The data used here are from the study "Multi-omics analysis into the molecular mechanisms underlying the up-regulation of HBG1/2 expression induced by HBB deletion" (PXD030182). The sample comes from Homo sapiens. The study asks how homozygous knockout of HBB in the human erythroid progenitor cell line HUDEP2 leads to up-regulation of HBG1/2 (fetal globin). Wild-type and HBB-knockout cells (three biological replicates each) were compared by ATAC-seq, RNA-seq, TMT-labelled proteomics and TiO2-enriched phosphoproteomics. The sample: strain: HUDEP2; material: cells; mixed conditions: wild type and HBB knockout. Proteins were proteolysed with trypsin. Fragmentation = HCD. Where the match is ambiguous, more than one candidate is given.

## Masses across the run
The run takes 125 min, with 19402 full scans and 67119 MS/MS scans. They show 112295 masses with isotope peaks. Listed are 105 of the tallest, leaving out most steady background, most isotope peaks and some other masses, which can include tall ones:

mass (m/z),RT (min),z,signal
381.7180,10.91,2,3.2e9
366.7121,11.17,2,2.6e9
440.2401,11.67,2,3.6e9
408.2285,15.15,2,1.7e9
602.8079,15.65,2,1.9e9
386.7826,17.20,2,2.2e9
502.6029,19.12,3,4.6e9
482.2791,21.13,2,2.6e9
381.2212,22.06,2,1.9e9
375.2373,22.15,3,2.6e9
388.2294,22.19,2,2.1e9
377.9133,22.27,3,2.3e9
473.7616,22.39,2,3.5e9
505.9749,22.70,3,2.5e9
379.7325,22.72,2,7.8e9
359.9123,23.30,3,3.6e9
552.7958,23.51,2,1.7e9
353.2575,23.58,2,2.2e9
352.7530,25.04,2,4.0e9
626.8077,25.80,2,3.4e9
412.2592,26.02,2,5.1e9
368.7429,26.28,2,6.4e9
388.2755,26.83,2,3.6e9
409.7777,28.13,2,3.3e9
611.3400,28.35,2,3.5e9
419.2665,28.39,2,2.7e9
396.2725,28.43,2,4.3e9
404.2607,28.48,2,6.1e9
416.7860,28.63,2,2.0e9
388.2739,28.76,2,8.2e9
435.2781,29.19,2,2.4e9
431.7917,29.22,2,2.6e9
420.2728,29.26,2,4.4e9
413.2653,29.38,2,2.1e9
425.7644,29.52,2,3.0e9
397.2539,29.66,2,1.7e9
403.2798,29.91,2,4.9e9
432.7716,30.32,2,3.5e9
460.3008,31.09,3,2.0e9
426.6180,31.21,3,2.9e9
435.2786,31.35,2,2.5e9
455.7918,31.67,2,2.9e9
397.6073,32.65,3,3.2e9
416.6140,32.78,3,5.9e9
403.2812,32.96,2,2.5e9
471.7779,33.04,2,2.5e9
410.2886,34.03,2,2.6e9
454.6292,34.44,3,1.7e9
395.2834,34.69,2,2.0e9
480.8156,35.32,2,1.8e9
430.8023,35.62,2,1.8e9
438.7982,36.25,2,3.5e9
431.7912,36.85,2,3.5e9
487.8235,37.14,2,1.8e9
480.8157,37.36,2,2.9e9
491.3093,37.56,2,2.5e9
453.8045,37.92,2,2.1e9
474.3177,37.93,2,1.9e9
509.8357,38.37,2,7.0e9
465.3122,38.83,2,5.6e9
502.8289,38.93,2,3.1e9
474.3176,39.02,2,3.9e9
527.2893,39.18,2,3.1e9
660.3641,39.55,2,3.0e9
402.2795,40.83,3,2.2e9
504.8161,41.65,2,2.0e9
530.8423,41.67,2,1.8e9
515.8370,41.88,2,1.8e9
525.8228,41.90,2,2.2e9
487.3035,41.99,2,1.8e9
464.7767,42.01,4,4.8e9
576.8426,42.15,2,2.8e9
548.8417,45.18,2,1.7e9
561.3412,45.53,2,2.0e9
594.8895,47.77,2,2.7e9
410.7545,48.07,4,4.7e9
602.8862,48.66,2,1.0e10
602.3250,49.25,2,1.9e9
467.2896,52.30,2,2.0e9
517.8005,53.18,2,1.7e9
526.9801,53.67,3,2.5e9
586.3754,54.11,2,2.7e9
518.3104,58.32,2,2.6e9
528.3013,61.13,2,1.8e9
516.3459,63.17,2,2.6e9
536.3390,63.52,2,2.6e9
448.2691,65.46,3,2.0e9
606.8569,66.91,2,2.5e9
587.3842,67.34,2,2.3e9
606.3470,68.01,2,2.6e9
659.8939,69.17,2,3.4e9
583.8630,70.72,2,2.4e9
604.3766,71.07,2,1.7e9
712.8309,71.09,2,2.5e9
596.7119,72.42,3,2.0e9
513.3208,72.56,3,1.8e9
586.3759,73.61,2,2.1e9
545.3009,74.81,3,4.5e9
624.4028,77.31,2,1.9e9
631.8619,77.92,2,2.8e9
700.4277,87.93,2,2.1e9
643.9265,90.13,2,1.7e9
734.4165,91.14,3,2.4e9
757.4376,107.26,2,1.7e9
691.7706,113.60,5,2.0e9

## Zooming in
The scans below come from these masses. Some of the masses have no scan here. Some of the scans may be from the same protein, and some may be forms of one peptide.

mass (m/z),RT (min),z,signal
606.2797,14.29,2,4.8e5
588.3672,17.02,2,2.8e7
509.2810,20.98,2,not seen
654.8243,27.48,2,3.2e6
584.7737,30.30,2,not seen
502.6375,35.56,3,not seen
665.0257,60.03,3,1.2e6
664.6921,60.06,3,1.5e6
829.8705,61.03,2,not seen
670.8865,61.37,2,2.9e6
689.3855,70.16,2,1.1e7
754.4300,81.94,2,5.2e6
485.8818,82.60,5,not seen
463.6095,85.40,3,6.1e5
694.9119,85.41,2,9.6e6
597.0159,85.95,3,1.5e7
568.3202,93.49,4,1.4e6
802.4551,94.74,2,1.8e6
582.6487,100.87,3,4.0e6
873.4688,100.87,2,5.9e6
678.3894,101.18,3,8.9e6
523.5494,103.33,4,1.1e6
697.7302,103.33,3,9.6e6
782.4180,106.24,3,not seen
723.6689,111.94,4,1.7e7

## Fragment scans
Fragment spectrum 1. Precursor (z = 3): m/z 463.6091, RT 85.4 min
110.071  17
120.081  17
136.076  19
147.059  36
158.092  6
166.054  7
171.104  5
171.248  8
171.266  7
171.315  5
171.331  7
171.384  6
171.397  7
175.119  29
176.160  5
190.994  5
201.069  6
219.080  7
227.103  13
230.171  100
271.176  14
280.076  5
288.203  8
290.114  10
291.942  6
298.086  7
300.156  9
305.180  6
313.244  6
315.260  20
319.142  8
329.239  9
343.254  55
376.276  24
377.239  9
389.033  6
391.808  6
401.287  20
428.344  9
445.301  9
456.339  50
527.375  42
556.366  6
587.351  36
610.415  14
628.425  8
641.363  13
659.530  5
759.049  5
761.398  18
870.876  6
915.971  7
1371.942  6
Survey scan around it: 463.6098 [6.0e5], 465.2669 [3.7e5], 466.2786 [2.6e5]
Peak identities: 175.119 y1 +R, 288.203 y2 +L, 401.287 y3 +L, 587.351 y5 +GE, 761.398 y6 +C[+71.0371], 343.254 b1 +[+229.1629]-I, 456.339 b2 +I, 527.375 b3 +A, 628.425 b4 +T, 158.092 y1-NH3, 271.176 y2-NH3, 610.415 b4-H2O, 315.260 a1, 428.344 a2, 300.156 int GEL, 230.171 whole tag
Hits:
1) [+229.1629]-IIATC[+71.0371]GELLR 90%
From: Conserved oligomeric Golgi complex subunit 7 (COG7, P83436)

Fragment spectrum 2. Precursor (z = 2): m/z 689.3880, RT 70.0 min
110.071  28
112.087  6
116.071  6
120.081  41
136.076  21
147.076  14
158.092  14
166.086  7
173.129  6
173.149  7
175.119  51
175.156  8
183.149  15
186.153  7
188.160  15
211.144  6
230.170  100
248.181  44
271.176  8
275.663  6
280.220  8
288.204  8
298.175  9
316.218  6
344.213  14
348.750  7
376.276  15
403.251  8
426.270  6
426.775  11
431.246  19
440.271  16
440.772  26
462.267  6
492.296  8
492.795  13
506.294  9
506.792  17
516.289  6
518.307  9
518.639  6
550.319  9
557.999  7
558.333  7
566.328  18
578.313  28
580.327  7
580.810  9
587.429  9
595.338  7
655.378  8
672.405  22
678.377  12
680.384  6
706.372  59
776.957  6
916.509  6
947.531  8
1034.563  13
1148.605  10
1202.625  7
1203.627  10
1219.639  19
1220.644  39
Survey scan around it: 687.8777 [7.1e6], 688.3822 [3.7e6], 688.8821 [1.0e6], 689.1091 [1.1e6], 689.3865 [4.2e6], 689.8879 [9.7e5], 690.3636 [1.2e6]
Peak identities: 175.119 y1 +R, 288.204 y2 +L, 462.267 y4 +SS, 672.405 y6 +PI, 947.531 y8 +FQ, 1034.563 y9 +S, 344.213 b1 +[TMT6plex]-N, 431.246 b2 +S, 578.313 b3 +F, 706.372 b4 +Q, 916.509 b6 +PI, 158.092 y1-NH3, 271.176 y2-NH3, 655.378 y6-NH3, 316.218 a1, 403.251 a2, 550.319 a3, 678.377 a4, 680.384 parent-H2O²⁺, 298.175 int PIS, 112.087 immonium R-NH3, 120.081 immonium F, 230.170 whole tag
Hits:
1) [TMT6plex]-NSFQPISSLR 99%
From: RNA-binding protein 10 (RBM10, P98175)

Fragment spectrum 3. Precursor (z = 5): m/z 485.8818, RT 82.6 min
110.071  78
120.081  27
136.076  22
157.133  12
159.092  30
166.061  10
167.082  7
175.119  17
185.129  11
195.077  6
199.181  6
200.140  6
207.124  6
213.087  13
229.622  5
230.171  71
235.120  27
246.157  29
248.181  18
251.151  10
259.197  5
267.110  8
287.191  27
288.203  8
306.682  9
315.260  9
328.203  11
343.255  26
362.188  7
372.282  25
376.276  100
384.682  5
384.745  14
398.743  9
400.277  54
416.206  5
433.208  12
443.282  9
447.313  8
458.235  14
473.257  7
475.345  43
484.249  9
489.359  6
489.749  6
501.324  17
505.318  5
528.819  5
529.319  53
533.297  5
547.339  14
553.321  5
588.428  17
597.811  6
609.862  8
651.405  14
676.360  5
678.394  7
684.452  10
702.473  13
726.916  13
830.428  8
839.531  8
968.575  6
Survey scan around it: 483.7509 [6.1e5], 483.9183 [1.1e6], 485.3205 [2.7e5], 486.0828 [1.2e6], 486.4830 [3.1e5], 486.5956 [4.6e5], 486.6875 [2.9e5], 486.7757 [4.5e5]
Peak identities: 376.276 y1 +K[TMT6plex], 475.345 y2 +V, 588.428 y3 +L, 702.473 y4 +N, 839.531 y5 +H, 968.575 y6 +E, 553.321 y7²⁺ +H, 609.862 y8²⁺ +L, 678.394 y9²⁺ +H, 726.916 y10²⁺ +P, 287.191 b1 +[TMT6plex]-G, 400.277 b2 +L, 529.319 b3 +E, 676.360 b4 +M[Oxidation], 259.197 a1, 372.282 a2, 501.324 a3, 157.133 int AL-CO, 185.129 int AL, 207.124 int PH-CO, 235.120 int PH, 251.151 int HL, 267.110 int HE, 110.071 immonium H, 230.171 whole tag
Hits:
1) [TMT6plex]-GLEM[Oxidation]ALLPHLHEHNLVK[TMT6plex] 99%
From: Conserved oligomeric Golgi complex subunit 7 (COG7, P83436)

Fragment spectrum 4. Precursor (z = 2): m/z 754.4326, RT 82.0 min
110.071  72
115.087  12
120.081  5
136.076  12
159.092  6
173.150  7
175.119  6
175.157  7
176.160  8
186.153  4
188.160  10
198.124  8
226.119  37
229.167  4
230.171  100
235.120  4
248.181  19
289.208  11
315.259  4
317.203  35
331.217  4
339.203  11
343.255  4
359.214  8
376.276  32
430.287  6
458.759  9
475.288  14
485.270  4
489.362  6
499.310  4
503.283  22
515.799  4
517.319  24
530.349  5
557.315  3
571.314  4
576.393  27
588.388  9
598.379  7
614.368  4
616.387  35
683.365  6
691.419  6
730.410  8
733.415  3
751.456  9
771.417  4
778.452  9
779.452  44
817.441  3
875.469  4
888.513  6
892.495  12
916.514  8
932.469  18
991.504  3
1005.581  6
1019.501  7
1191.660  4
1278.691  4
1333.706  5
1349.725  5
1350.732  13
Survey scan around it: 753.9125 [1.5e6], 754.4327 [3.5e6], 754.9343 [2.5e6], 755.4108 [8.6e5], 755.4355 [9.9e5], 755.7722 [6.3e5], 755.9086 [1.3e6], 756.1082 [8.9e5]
Peak identities: 376.276 y1 +K[TMT6plex], 489.362 y2 +L, 576.393 y3 +S, 691.419 y4 +D, 778.452 y5 +S, 892.495 y6 +N, 1005.581 y7 +L, 1191.660 y8 +W, 317.203 b1 +[TMT6plex]-S, 503.283 b2 +W, 730.410 b4 +LN, 817.441 b5 +S, 932.469 b6 +D, 1019.501 b7 +S, 875.469 y6-NH3, 485.270 b2-H2O, 289.208 a1, 475.288 a2, 991.504 a7, 159.092 immonium W, 230.171 whole tag
Hits:
1) [TMT6plex]-SWLNSDSLK[TMT6plex] 99%
From: Glycosyltransferase 8 domain-containing protein 1 (GLT8D1, Q68CQ7)

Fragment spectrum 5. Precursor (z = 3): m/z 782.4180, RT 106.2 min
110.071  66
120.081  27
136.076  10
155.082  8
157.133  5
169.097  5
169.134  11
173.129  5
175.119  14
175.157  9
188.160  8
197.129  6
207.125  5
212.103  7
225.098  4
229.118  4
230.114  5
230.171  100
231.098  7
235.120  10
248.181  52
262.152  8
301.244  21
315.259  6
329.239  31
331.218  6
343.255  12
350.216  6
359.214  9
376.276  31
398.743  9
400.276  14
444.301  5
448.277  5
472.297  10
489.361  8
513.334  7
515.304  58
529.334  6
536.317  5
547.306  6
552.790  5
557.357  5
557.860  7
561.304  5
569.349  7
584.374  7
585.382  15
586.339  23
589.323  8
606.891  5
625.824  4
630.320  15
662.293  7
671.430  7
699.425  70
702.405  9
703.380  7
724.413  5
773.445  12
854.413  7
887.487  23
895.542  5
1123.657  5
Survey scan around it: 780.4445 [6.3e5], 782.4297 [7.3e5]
Peak identities: none made
Hits: unknown

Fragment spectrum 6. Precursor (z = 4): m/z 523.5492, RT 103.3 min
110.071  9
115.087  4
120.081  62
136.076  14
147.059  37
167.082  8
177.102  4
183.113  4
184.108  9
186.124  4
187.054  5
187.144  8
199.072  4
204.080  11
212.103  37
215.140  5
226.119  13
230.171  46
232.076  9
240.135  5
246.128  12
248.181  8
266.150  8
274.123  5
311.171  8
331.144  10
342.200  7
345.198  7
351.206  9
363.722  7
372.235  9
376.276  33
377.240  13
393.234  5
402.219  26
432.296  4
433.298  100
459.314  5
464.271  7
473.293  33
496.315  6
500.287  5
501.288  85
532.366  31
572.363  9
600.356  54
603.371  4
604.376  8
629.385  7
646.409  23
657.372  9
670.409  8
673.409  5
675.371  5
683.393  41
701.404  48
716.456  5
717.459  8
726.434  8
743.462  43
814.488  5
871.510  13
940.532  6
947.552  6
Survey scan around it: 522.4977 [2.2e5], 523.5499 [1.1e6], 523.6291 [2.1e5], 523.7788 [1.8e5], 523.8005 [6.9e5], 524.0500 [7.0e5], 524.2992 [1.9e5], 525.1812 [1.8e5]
Peak identities: 376.276 y1 +K[+229.1629], 433.298 y2 +G, 532.366 y3 +V, 646.409 y4 +N, 743.462 y5 +P, 372.235 y5²⁺, 947.552 y7 +GF, 345.198 b1 +[+229.1629]-D, 402.219 b2 +G, 501.288 b3 +V, 600.356 b4 +V, 701.404 b5 +T, 814.488 b6 +I, 871.510 b7 +G, 629.385 y4-NH3, 726.434 y5-NH3, 363.722 y5-NH3²⁺, 683.393 b5-H2O, 473.293 a3, 572.363 a4, 673.409 a5, 184.108 int PN-CO, 187.144 int TI-CO, 204.080 int GC[+71.0371]-CO, 212.103 int PN, 215.140 int TI, 232.076 int GC[+71.0371], 246.128 int C[+71.0371]V-CO, 274.123 int C[+71.0371]V, 311.171 int PNV, 331.144 int GC[+71.0371]V, 120.081 immonium F, 230.171 whole tag
Hits:
1) [+229.1629]-DGVVTIGC[+71.0371]VGFPNVGK[+229.1629] 90%
From: Guanine nucleotide-binding protein-like 1 (GNL1, P36915)

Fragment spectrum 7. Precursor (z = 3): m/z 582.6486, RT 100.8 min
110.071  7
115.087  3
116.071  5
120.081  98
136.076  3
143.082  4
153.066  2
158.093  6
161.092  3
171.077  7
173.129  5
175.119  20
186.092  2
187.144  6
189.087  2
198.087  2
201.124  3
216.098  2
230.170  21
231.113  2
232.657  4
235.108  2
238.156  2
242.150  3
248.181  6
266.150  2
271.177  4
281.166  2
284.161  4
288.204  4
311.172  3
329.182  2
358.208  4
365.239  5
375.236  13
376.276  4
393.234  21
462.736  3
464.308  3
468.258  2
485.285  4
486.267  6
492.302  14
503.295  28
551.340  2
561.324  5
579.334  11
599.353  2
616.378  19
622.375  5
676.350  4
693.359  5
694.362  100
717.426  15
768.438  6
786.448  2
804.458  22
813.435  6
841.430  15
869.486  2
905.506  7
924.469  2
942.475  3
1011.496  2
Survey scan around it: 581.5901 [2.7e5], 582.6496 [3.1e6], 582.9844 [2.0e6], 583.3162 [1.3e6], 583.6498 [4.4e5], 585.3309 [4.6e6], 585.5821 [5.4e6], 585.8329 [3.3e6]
Peak identities: 175.119 y1 +R, 288.204 y2 +I, 375.236 y3 +S, 503.295 y4 +Q, 616.378 y5 +L, 717.426 y6 +T, 804.458 y7 +S, 905.506 y8 +T, 393.234 b1 +[TMT6plex]-Y, 492.302 b2 +V, 579.334 b3 +S, 694.362 b4 +D, 841.430 b5 +F, 942.475 b6 +T, 158.093 y1-NH3, 271.177 y2-NH3, 358.208 y3-NH3, 485.285 y4-H2O, 486.267 y4-NH3, 599.353 y5-NH3, 786.448 y7-H2O, 561.324 b3-H2O, 676.350 b4-H2O, 924.469 b6-H2O, 1011.496 b7-H2O, 365.239 a1, 464.308 a2, 551.340 a3, 813.435 a5, 161.092 int TS-CO, 171.077 int TS-H2O, 173.129 int SI-CO, 189.087 int TS, 198.087 int QS-H2O, 201.124 int SI, 216.098 int QS, 242.150 int LQ, 311.172 int LQS-H2O, 329.182 int LQS, 120.081 immonium F, 136.076 immonium Y, 230.170 whole tag
Hits:
1) [TMT6plex]-YVSDFTSTLQSIR 99%
From: Conserved oligomeric Golgi complex subunit 7 (COG7, P83436)

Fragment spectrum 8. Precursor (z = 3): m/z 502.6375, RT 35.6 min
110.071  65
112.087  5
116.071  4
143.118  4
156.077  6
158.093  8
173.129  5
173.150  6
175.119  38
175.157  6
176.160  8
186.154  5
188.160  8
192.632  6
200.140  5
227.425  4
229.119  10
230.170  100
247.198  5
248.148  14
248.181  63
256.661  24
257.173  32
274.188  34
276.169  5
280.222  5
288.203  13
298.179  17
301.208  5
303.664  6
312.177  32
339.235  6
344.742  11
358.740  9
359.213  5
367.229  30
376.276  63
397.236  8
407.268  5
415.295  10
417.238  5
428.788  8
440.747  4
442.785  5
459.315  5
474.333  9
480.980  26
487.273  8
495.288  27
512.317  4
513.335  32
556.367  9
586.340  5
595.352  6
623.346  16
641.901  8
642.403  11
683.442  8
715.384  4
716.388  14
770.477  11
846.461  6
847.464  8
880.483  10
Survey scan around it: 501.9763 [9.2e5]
Peak identities: 376.276 y1 +K[TMT6plex], 513.335 y2 +H, 257.173 y2²⁺, 683.442 y4 +GL, 770.477 y5 +S, 367.229 b1 +[TMT6plex]-H, 495.288 b2 +Q, 248.148 b2²⁺, 623.346 b3 +Q, 312.177 b3²⁺, 880.483 b6 +LSG, 440.747 b6²⁺, 303.664 b3-NH3²⁺, 339.235 a1, 595.352 a3, 110.071 immonium H, 230.170 whole tag
Hits:
1) [TMT6plex]-HQQLSGLHK[TMT6plex] 99%
From: RNA-binding protein 10 (RBM10, P98175)

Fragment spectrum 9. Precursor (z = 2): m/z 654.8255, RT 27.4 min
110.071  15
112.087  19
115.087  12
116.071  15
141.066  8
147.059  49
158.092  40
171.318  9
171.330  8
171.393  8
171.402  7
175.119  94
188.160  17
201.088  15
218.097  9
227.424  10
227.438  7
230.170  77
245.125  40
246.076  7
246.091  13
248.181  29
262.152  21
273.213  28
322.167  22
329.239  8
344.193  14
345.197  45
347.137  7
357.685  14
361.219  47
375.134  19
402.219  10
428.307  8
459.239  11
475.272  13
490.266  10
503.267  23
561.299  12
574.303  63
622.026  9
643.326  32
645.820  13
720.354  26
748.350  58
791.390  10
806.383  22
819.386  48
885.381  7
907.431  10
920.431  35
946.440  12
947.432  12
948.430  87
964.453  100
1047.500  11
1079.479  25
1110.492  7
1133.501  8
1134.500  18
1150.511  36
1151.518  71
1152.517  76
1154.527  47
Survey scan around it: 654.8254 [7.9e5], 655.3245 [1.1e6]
Peak identities: 175.119 y1 +R, 262.152 y2 +S, 361.219 y3 +V, 490.266 y4 +E, 561.299 y5 +A, 806.383 y7 +AC[+71.0371], 907.431 y8 +T, 964.453 y9 +G, 345.197 b1 +[+229.1629]-D, 402.219 b2 +G, 503.267 b3 +T, 574.303 b4 +A, 748.350 b5 +C[+71.0371], 819.386 b6 +A, 948.430 b7 +E, 1047.500 b8 +V, 158.092 y1-NH3, 245.125 y2-NH3, 344.193 y3-NH3, 946.440 y9-H2O, 947.432 y9-NH3, 475.272 a3, 720.354 a5, 791.390 a6, 920.431 a7, 645.820 parent-H2O²⁺, 201.088 int AE, 218.097 int AC[+71.0371]-CO, 246.091 int AC[+71.0371], 347.137 int TAC[+71.0371], 375.134 int C[+71.0371]AE, 112.087 immonium R-NH3, 230.170 whole tag
Hits:
1) [+229.1629]-DGTAC[+71.0371]AEVSR 90%
From: Lanosterol synthase (LSS, P48449)

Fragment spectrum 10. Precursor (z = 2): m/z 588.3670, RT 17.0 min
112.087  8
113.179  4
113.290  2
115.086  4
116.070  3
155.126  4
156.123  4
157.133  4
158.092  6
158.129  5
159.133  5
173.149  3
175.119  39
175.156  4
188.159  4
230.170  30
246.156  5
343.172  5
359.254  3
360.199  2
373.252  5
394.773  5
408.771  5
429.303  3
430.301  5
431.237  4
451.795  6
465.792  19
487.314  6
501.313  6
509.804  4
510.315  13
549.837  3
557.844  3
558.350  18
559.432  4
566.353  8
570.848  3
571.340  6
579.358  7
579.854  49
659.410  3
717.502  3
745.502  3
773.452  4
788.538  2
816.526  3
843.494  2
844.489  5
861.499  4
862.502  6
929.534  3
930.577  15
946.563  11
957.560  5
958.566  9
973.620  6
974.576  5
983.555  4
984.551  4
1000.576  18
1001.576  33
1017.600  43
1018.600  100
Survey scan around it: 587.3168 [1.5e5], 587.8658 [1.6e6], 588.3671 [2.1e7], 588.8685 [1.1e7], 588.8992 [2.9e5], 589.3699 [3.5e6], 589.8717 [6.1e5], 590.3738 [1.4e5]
Peak identities: 175.119 y1 +R, 246.156 y2 +A, 360.199 y3 +N, 431.237 y4 +A, 745.502 b3 +[TMT6plex]-K[TMT6plex]AS, 408.771 b4²⁺ +A, 930.577 b5 +N, 465.792 b5²⁺, 501.313 b6²⁺ +A, 158.092 y1-NH3, 343.172 y3-NH3, 559.432 a1, 717.502 a3, 579.358 parent-H2O²⁺, 579.854 parent-NH3²⁺, 112.087 immonium R-NH3, 230.170 whole tag
Hits:
1) [TMT6plex]-K[TMT6plex]ASANAR 40%
2) [TMT6plex]-K[TMT6plex]GTANAR 20%
3) other 40%
Another sequence also explains some of the peaks.

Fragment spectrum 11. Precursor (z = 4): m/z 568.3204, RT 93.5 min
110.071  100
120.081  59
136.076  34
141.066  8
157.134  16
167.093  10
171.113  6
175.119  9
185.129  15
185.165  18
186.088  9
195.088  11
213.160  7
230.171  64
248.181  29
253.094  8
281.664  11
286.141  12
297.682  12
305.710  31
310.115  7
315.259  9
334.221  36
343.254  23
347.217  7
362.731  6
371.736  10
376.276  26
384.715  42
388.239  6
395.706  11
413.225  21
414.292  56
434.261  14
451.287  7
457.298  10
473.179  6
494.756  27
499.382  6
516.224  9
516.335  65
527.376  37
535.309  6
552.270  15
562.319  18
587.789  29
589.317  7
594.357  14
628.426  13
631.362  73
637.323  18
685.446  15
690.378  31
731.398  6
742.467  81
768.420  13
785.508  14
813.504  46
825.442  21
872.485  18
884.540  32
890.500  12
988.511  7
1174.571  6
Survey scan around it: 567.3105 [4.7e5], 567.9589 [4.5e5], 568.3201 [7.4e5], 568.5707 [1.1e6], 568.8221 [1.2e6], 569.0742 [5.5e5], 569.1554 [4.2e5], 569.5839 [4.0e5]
Peak identities: 376.276 y1 +K[TMT6plex], 516.335 y3 +GT[Dehydrated], 631.362 y4 +D, 768.420 y5 +H, 384.715 y5²⁺, 825.442 y6 +G, 413.225 y6²⁺, 988.511 y7 +Y, 494.756 y7²⁺, 552.270 y8²⁺ +D, 1174.571 y9 +A, 587.789 y9²⁺, 637.323 y10²⁺ +V, 343.254 b1 +[TMT6plex]-I, 414.292 b2 +A, 527.376 b3 +L, 628.426 b4 +T, 685.446 b5 +G, 742.467 b6 +G, 813.504 b7 +A, 884.540 b8 +A, 315.259 a1, 499.382 a3, 785.508 a7, 141.066 int GT[Dehydrated], 157.134 int AL-CO, 167.093 int GH-CO, 171.113 int VA, 185.129 int AL, 185.165 int LV-CO, 186.088 int GGA, 195.088 int GH, 213.160 int LV, 253.094 int HD, 286.141 int VAD, 310.115 int GHD, 473.179 int DYGH, 110.071 immonium H, 136.076 immonium Y, 230.171 whole tag
Hits:
1) [TMT6plex]-IALTGGAALVADYGHDGT[Dehydrated]K[TMT6plex] 85%
2) other 15%
From: Protein arginine methyltransferase NDUFAF7, mitochondrial (NDUFAF7, Q7L592)

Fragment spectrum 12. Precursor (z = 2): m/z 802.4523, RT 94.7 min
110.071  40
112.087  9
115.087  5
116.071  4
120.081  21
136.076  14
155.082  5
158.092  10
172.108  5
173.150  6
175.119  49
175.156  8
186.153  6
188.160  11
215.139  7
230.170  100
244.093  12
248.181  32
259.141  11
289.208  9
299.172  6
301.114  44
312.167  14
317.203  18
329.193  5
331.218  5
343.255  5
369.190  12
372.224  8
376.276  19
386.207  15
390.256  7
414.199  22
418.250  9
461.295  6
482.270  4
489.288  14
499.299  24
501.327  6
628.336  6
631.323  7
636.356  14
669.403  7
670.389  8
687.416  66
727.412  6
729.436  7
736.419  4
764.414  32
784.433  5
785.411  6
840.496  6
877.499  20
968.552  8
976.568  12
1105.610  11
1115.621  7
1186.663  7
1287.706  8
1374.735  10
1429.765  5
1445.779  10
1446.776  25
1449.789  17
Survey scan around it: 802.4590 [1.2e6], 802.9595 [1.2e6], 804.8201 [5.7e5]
Peak identities: 175.119 y1 +R, 329.193 y3 +PG, 499.299 y5 +LG, 628.336 y6 +E, 727.412 y7 +V, 840.496 y8 +L, 968.552 y9 +Q, 1115.621 y10 +F, 1186.663 y11 +A, 1287.706 y12 +T, 317.203 b1 +[TMT6plex]-S, 418.250 b2 +T, 489.288 b3 +A, 636.356 b4 +F, 764.414 b5 +Q, 877.499 b6 +L, 976.568 b7 +V, 1105.610 b8 +E, 158.092 y1-NH3, 312.167 y3-NH3, 369.190 y4-NH3, 482.270 y5-NH3, 289.208 a1, 390.256 a2, 461.295 a3, 736.419 a5, 112.087 immonium R-NH3, 120.081 immonium F, 230.170 whole tag
Hits:
1) [TMT6plex]-STAFQLVELGPGR 99%
From: Protein arginine methyltransferase NDUFAF7, mitochondrial (NDUFAF7, Q7L592)

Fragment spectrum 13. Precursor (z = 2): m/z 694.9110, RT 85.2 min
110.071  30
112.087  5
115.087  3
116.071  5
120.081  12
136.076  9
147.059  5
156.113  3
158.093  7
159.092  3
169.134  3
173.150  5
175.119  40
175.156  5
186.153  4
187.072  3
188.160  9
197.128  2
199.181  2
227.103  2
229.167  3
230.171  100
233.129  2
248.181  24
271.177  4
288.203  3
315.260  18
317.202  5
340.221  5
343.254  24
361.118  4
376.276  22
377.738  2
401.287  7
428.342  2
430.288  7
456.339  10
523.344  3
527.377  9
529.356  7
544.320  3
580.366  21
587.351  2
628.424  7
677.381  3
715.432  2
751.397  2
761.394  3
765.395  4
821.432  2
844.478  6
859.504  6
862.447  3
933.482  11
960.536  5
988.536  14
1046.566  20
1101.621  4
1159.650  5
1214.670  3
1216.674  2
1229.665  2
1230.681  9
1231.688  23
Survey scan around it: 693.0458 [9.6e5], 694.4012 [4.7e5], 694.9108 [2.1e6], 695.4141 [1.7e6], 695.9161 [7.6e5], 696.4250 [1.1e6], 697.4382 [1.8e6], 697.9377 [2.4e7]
The same neutral mass as scan 1, at another charge and at about the same time. The peaks in common include that scan's b2, b3, b4, y1, y2, y3, y5 and y6.
Peak identities: 175.119 y1 +R, 288.203 y2 +L, 401.287 y3 +L, 587.351 y5 +GE, 761.394 y6 +C[+71.0371], 862.447 y7 +T, 933.482 y8 +A, 1046.566 y9 +I, 343.254 b1 +[+229.1629]-I, 456.339 b2 +I, 527.377 b3 +A, 628.424 b4 +T, 988.536 b7 +C[+71.0371]GE, 1101.621 b8 +L, 158.093 y1-NH3, 271.177 y2-NH3, 315.260 a1, 428.342 a2, 960.536 a7, 361.118 int C[+71.0371]GE, 112.087 immonium R-NH3, 230.171 whole tag
Hits:
1) [+229.1629]-IIATC[+71.0371]GELLR 90%
From: Conserved oligomeric Golgi complex subunit 7 (COG7, P83436)

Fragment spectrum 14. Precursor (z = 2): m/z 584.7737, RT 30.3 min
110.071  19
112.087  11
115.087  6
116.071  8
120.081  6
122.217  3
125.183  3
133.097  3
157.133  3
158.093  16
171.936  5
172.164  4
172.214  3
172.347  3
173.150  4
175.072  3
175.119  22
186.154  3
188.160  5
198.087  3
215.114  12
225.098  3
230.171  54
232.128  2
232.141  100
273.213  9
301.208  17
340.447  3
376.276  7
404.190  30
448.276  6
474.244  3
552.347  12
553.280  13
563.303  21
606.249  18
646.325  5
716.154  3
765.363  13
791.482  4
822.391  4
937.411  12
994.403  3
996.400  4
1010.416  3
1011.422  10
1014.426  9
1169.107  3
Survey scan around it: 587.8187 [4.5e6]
Peak identities: 175.119 y1 +R, 232.141 y2 +G, 404.190 y4 +GD, 606.249 y6 +SD, 301.208 b1 +[TMT6plex]-A, 448.276 b2 +F, 563.303 b3 +D, 765.363 b5 +SD, 822.391 b6 +G, 937.411 b7 +D, 158.093 y1-NH3, 215.114 y2-NH3, 273.213 a1, 112.087 immonium R-NH3, 120.081 immonium F, 230.171 whole tag
Hits:
1) [TMT6plex]-AFDSDGDGR 99%
From: EF-hand calcium-binding domain-containing protein 14 (EFCAB14, O75071)

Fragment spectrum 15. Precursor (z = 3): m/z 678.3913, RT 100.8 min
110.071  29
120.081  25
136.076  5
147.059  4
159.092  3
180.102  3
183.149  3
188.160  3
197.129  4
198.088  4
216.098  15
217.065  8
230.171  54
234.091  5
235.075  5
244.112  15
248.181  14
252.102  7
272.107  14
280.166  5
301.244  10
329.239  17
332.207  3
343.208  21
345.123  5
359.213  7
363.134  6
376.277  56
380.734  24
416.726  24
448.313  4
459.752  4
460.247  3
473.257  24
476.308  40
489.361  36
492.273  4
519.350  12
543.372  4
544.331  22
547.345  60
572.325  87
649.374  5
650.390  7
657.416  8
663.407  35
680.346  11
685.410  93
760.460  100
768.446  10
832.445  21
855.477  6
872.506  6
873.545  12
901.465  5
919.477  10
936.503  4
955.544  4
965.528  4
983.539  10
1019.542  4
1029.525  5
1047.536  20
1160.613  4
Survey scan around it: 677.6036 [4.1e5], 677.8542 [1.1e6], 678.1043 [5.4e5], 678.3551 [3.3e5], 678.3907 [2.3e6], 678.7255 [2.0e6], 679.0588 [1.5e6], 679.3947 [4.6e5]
Peak identities: 376.277 y1 +K[+229.1629], 489.361 y2 +I, 663.407 y3 +C[+71.0371], 332.207 y3²⁺, 760.460 y4 +P, 380.734 y4²⁺, 873.545 y5 +L, 359.213 b1 +[+229.1629]-E, 473.257 b2 +N, 572.325 b3 +V, 685.410 b4 +I, 832.445 b5 +M[+15.9949], 919.477 b6 +S, 1047.536 b7 +Q, 1160.613 b8 +I, 768.446 b5-CH4SO, 855.477 b6-CH4SO, 901.465 b6-H2O, 983.539 b7-CH4SO, 1029.525 b7-H2O, 544.331 a3, 657.416 a4, 1019.542 a7, 198.088 int SQ-H2O, 216.098 int SQ, 217.065 int M[+15.9949]S-H2O, 235.075 int M[+15.9949]S, 244.112 int PC[+71.0371]-CO, 272.107 int PC[+71.0371], 345.123 int M[+15.9949]SQ-H2O, 363.134 int M[+15.9949]SQ, 230.171 whole tag
Hits:
1) [+229.1629]-ENVIM[+15.9949]SQILPC[+71.0371]IK[+229.1629] 90%
From: Serine/threonine-protein phosphatase 2A 65 kDa regulatory subunit A alpha isoform (PPP2R1A, P30153)

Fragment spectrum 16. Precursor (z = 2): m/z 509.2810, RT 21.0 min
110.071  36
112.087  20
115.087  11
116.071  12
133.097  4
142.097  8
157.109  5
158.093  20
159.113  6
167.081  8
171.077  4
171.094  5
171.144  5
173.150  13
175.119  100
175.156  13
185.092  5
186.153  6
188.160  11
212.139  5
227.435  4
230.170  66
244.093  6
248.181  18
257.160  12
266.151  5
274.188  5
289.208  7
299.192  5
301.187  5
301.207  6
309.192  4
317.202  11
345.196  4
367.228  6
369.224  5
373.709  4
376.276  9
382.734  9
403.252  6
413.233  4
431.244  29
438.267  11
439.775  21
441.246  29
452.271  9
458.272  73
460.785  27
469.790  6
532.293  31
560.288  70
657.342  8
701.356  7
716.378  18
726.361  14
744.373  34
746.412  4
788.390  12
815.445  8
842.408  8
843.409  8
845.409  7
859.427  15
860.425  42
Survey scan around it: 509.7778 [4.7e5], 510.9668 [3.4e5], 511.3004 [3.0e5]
Peak identities: 175.119 y1 +R, 274.188 y2 +V, 458.272 y4 +PS, 701.356 y6 +NE, 317.202 b1 +[TMT6plex]-S, 431.244 b2 +N, 560.288 b3 +E, 657.342 b4 +P, 744.373 b5 +S, 157.109 y1-H2O, 158.093 y1-NH3, 257.160 y2-NH3, 441.246 y4-NH3, 413.233 b2-H2O, 726.361 b5-H2O, 289.208 a1, 403.252 a2, 532.293 a3, 716.378 a5, 167.081 int PS-H2O, 185.092 int PS, 244.093 int NE, 112.087 immonium R-NH3, 230.170 whole tag
Hits:
1) [TMT6plex]-SNEPSVR 99%
From: Protein arginine methyltransferase NDUFAF7, mitochondrial (NDUFAF7, Q7L592)

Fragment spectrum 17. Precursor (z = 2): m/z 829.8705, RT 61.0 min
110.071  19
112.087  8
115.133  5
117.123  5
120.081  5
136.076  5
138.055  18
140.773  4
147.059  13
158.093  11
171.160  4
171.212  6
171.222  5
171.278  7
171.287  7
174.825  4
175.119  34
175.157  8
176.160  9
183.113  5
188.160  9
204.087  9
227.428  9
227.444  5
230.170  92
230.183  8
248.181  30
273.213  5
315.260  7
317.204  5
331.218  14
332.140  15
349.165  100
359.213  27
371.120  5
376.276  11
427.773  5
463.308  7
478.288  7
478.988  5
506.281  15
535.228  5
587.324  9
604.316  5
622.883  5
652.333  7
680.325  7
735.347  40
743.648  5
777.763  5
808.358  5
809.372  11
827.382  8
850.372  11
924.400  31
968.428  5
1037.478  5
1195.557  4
Peak identities: 175.119 y1 +R, 349.165 y2 +C[+71.0371], 535.228 y4 +AD, 735.347 y6 +LS, 850.372 y7 +N[+0.9840], 359.213 b1 +[+229.1629]-E, 506.281 b2 +F, 680.325 b3 +C[+71.0371], 809.372 b4 +E, 924.400 b5 +N[+0.9840], 1037.478 b6 +L, 1195.557 b8 +SA, 158.093 y1-NH3, 332.140 y2-NH3, 331.218 a1, 478.288 a2, 652.333 a3, 112.087 immonium R-NH3, 120.081 immonium F, 230.170 whole tag
Hits:
1) [+229.1629]-EFC[+71.0371]EN[+0.9840]LSADC[+71.0371]R 90%
From: Serine/threonine-protein phosphatase 2A 65 kDa regulatory subunit A alpha isoform (PPP2R1A, P30153)

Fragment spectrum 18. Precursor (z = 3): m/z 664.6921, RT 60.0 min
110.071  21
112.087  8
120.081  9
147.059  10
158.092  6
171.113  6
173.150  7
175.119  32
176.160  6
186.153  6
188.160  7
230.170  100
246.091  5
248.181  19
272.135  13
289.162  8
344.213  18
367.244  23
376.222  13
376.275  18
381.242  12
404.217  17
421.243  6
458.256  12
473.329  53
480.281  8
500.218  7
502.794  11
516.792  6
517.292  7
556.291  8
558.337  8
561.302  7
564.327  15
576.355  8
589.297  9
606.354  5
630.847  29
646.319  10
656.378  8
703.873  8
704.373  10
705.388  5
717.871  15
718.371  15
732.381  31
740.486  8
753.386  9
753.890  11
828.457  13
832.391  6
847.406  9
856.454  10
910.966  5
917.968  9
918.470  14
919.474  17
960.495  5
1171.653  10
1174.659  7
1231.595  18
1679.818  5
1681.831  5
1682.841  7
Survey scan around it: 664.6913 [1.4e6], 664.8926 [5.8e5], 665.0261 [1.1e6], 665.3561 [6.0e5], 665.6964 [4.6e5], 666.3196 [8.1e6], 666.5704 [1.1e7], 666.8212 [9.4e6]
Peak identities: 175.119 y1 +R, 289.162 y2 +N, 558.337 y5 +AVV, 732.381 y6 +C[+71.0371], 847.406 y7 +D, 960.495 y8 +L, 1231.595 y10 +PC[+71.0371], 404.217 b1 +[+229.1629]-C[+71.0371], 381.242 b2²⁺ +K[+229.1629], 516.792 b4²⁺ +PC[+71.0371], 630.847 b6²⁺ +LD, 717.871 b7²⁺ +C[+71.0371], 753.386 b8²⁺ +A, 158.092 y1-NH3, 272.135 y2-NH3, 564.327 b5-H2O²⁺, 376.222 a1, 500.218 int PC[+71.0371]LD, 112.087 immonium R-NH3, 230.170 whole tag, 517.292 b4²⁺ isotope, 718.371 b7²⁺ isotope, 753.890 b8²⁺ isotope
Hits:
1) [+229.1629]-C[+71.0371]K[+229.1629]PC[+71.0371]LDC[+71.0371]AVVNR 90%
From: Tumor necrosis factor receptor superfamily member 19 (TNFRSF19, Q9NS68)
Apparently also in the isolation window: [TMT6plex]-NNMGPIPK[TMT6plex]/2 at m/z 664.89, with 376.275 y1, 458.256 b2, 473.329 y2, 589.297 b3, 646.319 b4, 740.486 y5, 856.454 b6

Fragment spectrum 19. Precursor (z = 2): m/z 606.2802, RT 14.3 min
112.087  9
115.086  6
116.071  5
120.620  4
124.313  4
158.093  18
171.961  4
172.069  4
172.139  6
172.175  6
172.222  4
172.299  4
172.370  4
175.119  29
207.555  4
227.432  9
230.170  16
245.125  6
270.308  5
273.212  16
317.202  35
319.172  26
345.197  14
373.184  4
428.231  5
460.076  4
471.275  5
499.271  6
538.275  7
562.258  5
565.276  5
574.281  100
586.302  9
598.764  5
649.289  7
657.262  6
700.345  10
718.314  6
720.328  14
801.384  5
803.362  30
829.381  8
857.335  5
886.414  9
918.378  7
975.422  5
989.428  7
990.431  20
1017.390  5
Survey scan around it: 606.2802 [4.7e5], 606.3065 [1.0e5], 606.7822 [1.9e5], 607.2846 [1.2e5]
Peak identities: 175.119 y1 +R, 319.172 y3 +GS, 562.258 y5 +NE, 649.289 y6 +S, 720.328 y7 +A, 345.197 b1 +[TMT6plex]-D, 158.093 y1-NH3, 245.125 y2-NH3, 803.362 y8-CH4SO, 428.231 b2-CH4SO, 499.271 b3-CH4SO, 586.302 b4-CH4SO, 700.345 b5-CH4SO, 886.414 b7-CH4SO, 317.202 a1, 574.281 parent-CH4SO²⁺, 112.087 immonium R-NH3, 230.170 whole tag
Hits:
1) [TMT6plex]-DM[Oxidation]ASNEGSR 99%
From: RNA-binding protein 10 (RBM10, P98175)

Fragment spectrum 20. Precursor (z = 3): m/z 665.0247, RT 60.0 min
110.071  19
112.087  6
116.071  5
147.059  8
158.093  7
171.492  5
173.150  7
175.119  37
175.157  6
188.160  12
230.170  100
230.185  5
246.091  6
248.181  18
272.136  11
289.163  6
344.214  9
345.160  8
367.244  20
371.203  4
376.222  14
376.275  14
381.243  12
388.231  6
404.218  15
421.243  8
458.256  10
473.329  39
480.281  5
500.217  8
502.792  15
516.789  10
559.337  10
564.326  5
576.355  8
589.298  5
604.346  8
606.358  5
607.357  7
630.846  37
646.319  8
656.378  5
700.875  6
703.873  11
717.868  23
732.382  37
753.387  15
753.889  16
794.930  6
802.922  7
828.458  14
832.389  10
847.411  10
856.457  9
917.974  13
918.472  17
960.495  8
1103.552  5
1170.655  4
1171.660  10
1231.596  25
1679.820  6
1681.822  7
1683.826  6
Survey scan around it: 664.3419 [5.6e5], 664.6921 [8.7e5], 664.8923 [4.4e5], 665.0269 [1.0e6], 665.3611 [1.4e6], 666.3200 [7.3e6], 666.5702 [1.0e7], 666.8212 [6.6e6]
Peak identities: 175.119 y1 +R, 289.163 y2 +N, 388.231 y3 +V, 732.382 y6 +C[+71.0371]AV, 847.411 y7 +D, 960.495 y8 +L, 1231.596 y10 +PC[+71.0371], 794.930 y11²⁺ +K[+229.1629], 404.218 b1 +[+229.1629]-C[+71.0371], 381.243 b2²⁺ +K[+229.1629], 516.789 b4²⁺ +PC[+71.0371], 630.846 b6²⁺ +LD, 717.868 b7²⁺ +C[+71.0371], 753.387 b8²⁺ +A, 802.922 b9²⁺ +V, 158.093 y1-NH3, 272.136 y2-NH3, 371.203 y3-NH3, 564.326 b5-H2O²⁺, 376.222 a1, 345.160 int C[+71.0371]AV, 500.217 int PC[+71.0371]LD, 112.087 immonium R-NH3, 230.170 whole tag, 753.889 b8²⁺ isotope
Hits:
1) [+229.1629]-C[+71.0371]K[+229.1629]PC[+71.0371]LDC[+71.0371]AVVNR as its M+1 isotope 90%
From: Tumor necrosis factor receptor superfamily member 19 (TNFRSF19, Q9NS68)

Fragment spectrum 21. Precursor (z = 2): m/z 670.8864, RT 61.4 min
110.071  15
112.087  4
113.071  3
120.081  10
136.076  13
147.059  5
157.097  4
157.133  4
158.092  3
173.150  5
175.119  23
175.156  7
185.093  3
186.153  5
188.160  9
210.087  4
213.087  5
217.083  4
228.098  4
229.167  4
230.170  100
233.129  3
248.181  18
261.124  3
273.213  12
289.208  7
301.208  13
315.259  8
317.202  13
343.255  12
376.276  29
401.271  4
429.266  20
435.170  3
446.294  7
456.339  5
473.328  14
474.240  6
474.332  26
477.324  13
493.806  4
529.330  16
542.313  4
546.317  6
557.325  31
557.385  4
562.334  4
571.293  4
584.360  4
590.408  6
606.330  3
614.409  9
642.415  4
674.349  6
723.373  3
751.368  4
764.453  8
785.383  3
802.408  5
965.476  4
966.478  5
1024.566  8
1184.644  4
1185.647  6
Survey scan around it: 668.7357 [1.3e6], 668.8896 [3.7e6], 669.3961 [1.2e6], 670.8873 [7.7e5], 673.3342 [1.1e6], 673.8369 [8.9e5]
Peak identities: 376.276 y1 +K[+229.1629], 477.324 y2 +T, 590.408 y3 +I, 764.453 y4 +C[+71.0371], 1024.566 y6 +PY, 317.202 b1 +[+229.1629]-S, 751.368 b4 +PYC[+71.0371], 289.208 a1, 723.373 a4, 136.076 immonium Y, 230.170 whole tag
Hits:
1) [+229.1629]-SPYC[+71.0371]ITK[+229.1629] 90%
From: D-beta-hydroxybutyrate dehydrogenase, mitochondrial (BDH1, Q02338)

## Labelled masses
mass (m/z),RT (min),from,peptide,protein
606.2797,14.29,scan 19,[TMT6plex]-DM[Oxidation]ASNEGSR,RBM10
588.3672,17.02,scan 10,[TMT6plex]-K[TMT6plex]ASANAR (only a guess),-
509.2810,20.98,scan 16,[TMT6plex]-SNEPSVR,NDUFAF7
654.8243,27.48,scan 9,[+229.1629]-DGTAC[+71.0371]AEVSR,LSS
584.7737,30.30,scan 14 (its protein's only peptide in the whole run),[TMT6plex]-AFDSDGDGR,EFCAB14 (rests on one peptide)
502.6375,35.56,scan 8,[TMT6plex]-HQQLSGLHK[TMT6plex],RBM10
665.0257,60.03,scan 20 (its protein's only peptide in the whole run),[+229.1629]-C[+71.0371]K[+229.1629]PC[+71.0371]LDC[+71.0371]AVVNR as its M+1 isotope,TNFRSF19 (rests on one peptide)
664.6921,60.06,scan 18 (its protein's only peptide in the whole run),[+229.1629]-C[+71.0371]K[+229.1629]PC[+71.0371]LDC[+71.0371]AVVNR,TNFRSF19 (rests on one peptide)
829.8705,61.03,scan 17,[+229.1629]-EFC[+71.0371]EN[+0.9840]LSADC[+71.0371]R,PPP2R1A
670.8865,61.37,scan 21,[+229.1629]-SPYC[+71.0371]ITK[+229.1629],BDH1
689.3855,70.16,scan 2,[TMT6plex]-NSFQPISSLR,RBM10
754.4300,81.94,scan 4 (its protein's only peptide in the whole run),[TMT6plex]-SWLNSDSLK[TMT6plex],GLT8D1 (rests on one peptide)
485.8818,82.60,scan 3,[TMT6plex]-GLEM[Oxidation]ALLPHLHEHNLVK[TMT6plex],COG7
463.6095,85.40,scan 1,[+229.1629]-IIATC[+71.0371]GELLR,COG7
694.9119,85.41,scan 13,[+229.1629]-IIATC[+71.0371]GELLR,COG7
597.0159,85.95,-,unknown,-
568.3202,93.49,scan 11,[TMT6plex]-IALTGGAALVADYGHDGT[Dehydrated]K[TMT6plex],NDUFAF7
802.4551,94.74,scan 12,[TMT6plex]-STAFQLVELGPGR,NDUFAF7
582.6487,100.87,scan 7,[TMT6plex]-YVSDFTSTLQSIR,COG7
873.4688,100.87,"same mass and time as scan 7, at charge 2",[TMT6plex]-YVSDFTSTLQSIR,COG7
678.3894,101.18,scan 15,[+229.1629]-ENVIM[+15.9949]SQILPC[+71.0371]IK[+229.1629],PPP2R1A
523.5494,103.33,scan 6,[+229.1629]-DGVVTIGC[+71.0371]VGFPNVGK[+229.1629],GNL1
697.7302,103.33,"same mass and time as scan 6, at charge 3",[+229.1629]-DGVVTIGC[+71.0371]VGFPNVGK[+229.1629],GNL1
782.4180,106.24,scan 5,unknown,-
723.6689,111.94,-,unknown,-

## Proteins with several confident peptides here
- Scans 1, 3, 7 and 13: 3 peptides of Conserved oligomeric Golgi complex subunit 7 (COG7, P83436). These scans cover residues 327-343, 432-444 and 471-480 of its 770 residues.
- Scans 2, 8 and 19: 3 peptides of RNA-binding protein 10 (RBM10, P98175). These scans cover residues 388-396, 671-680 and 777-785 of its 930 residues.
- Scans 11, 12 and 16: 3 peptides of Protein arginine methyltransferase NDUFAF7, mitochondrial (NDUFAF7, Q7L592). These scans cover residues 115-127, 289-307 and 376-382 of its 441 residues.
- Scans 15 and 17: 2 peptides of Serine/threonine-protein phosphatase 2A 65 kDa regulatory subunit A alpha isoform (PPP2R1A, P30153). These scans cover residues 308-331 of its 589 residues.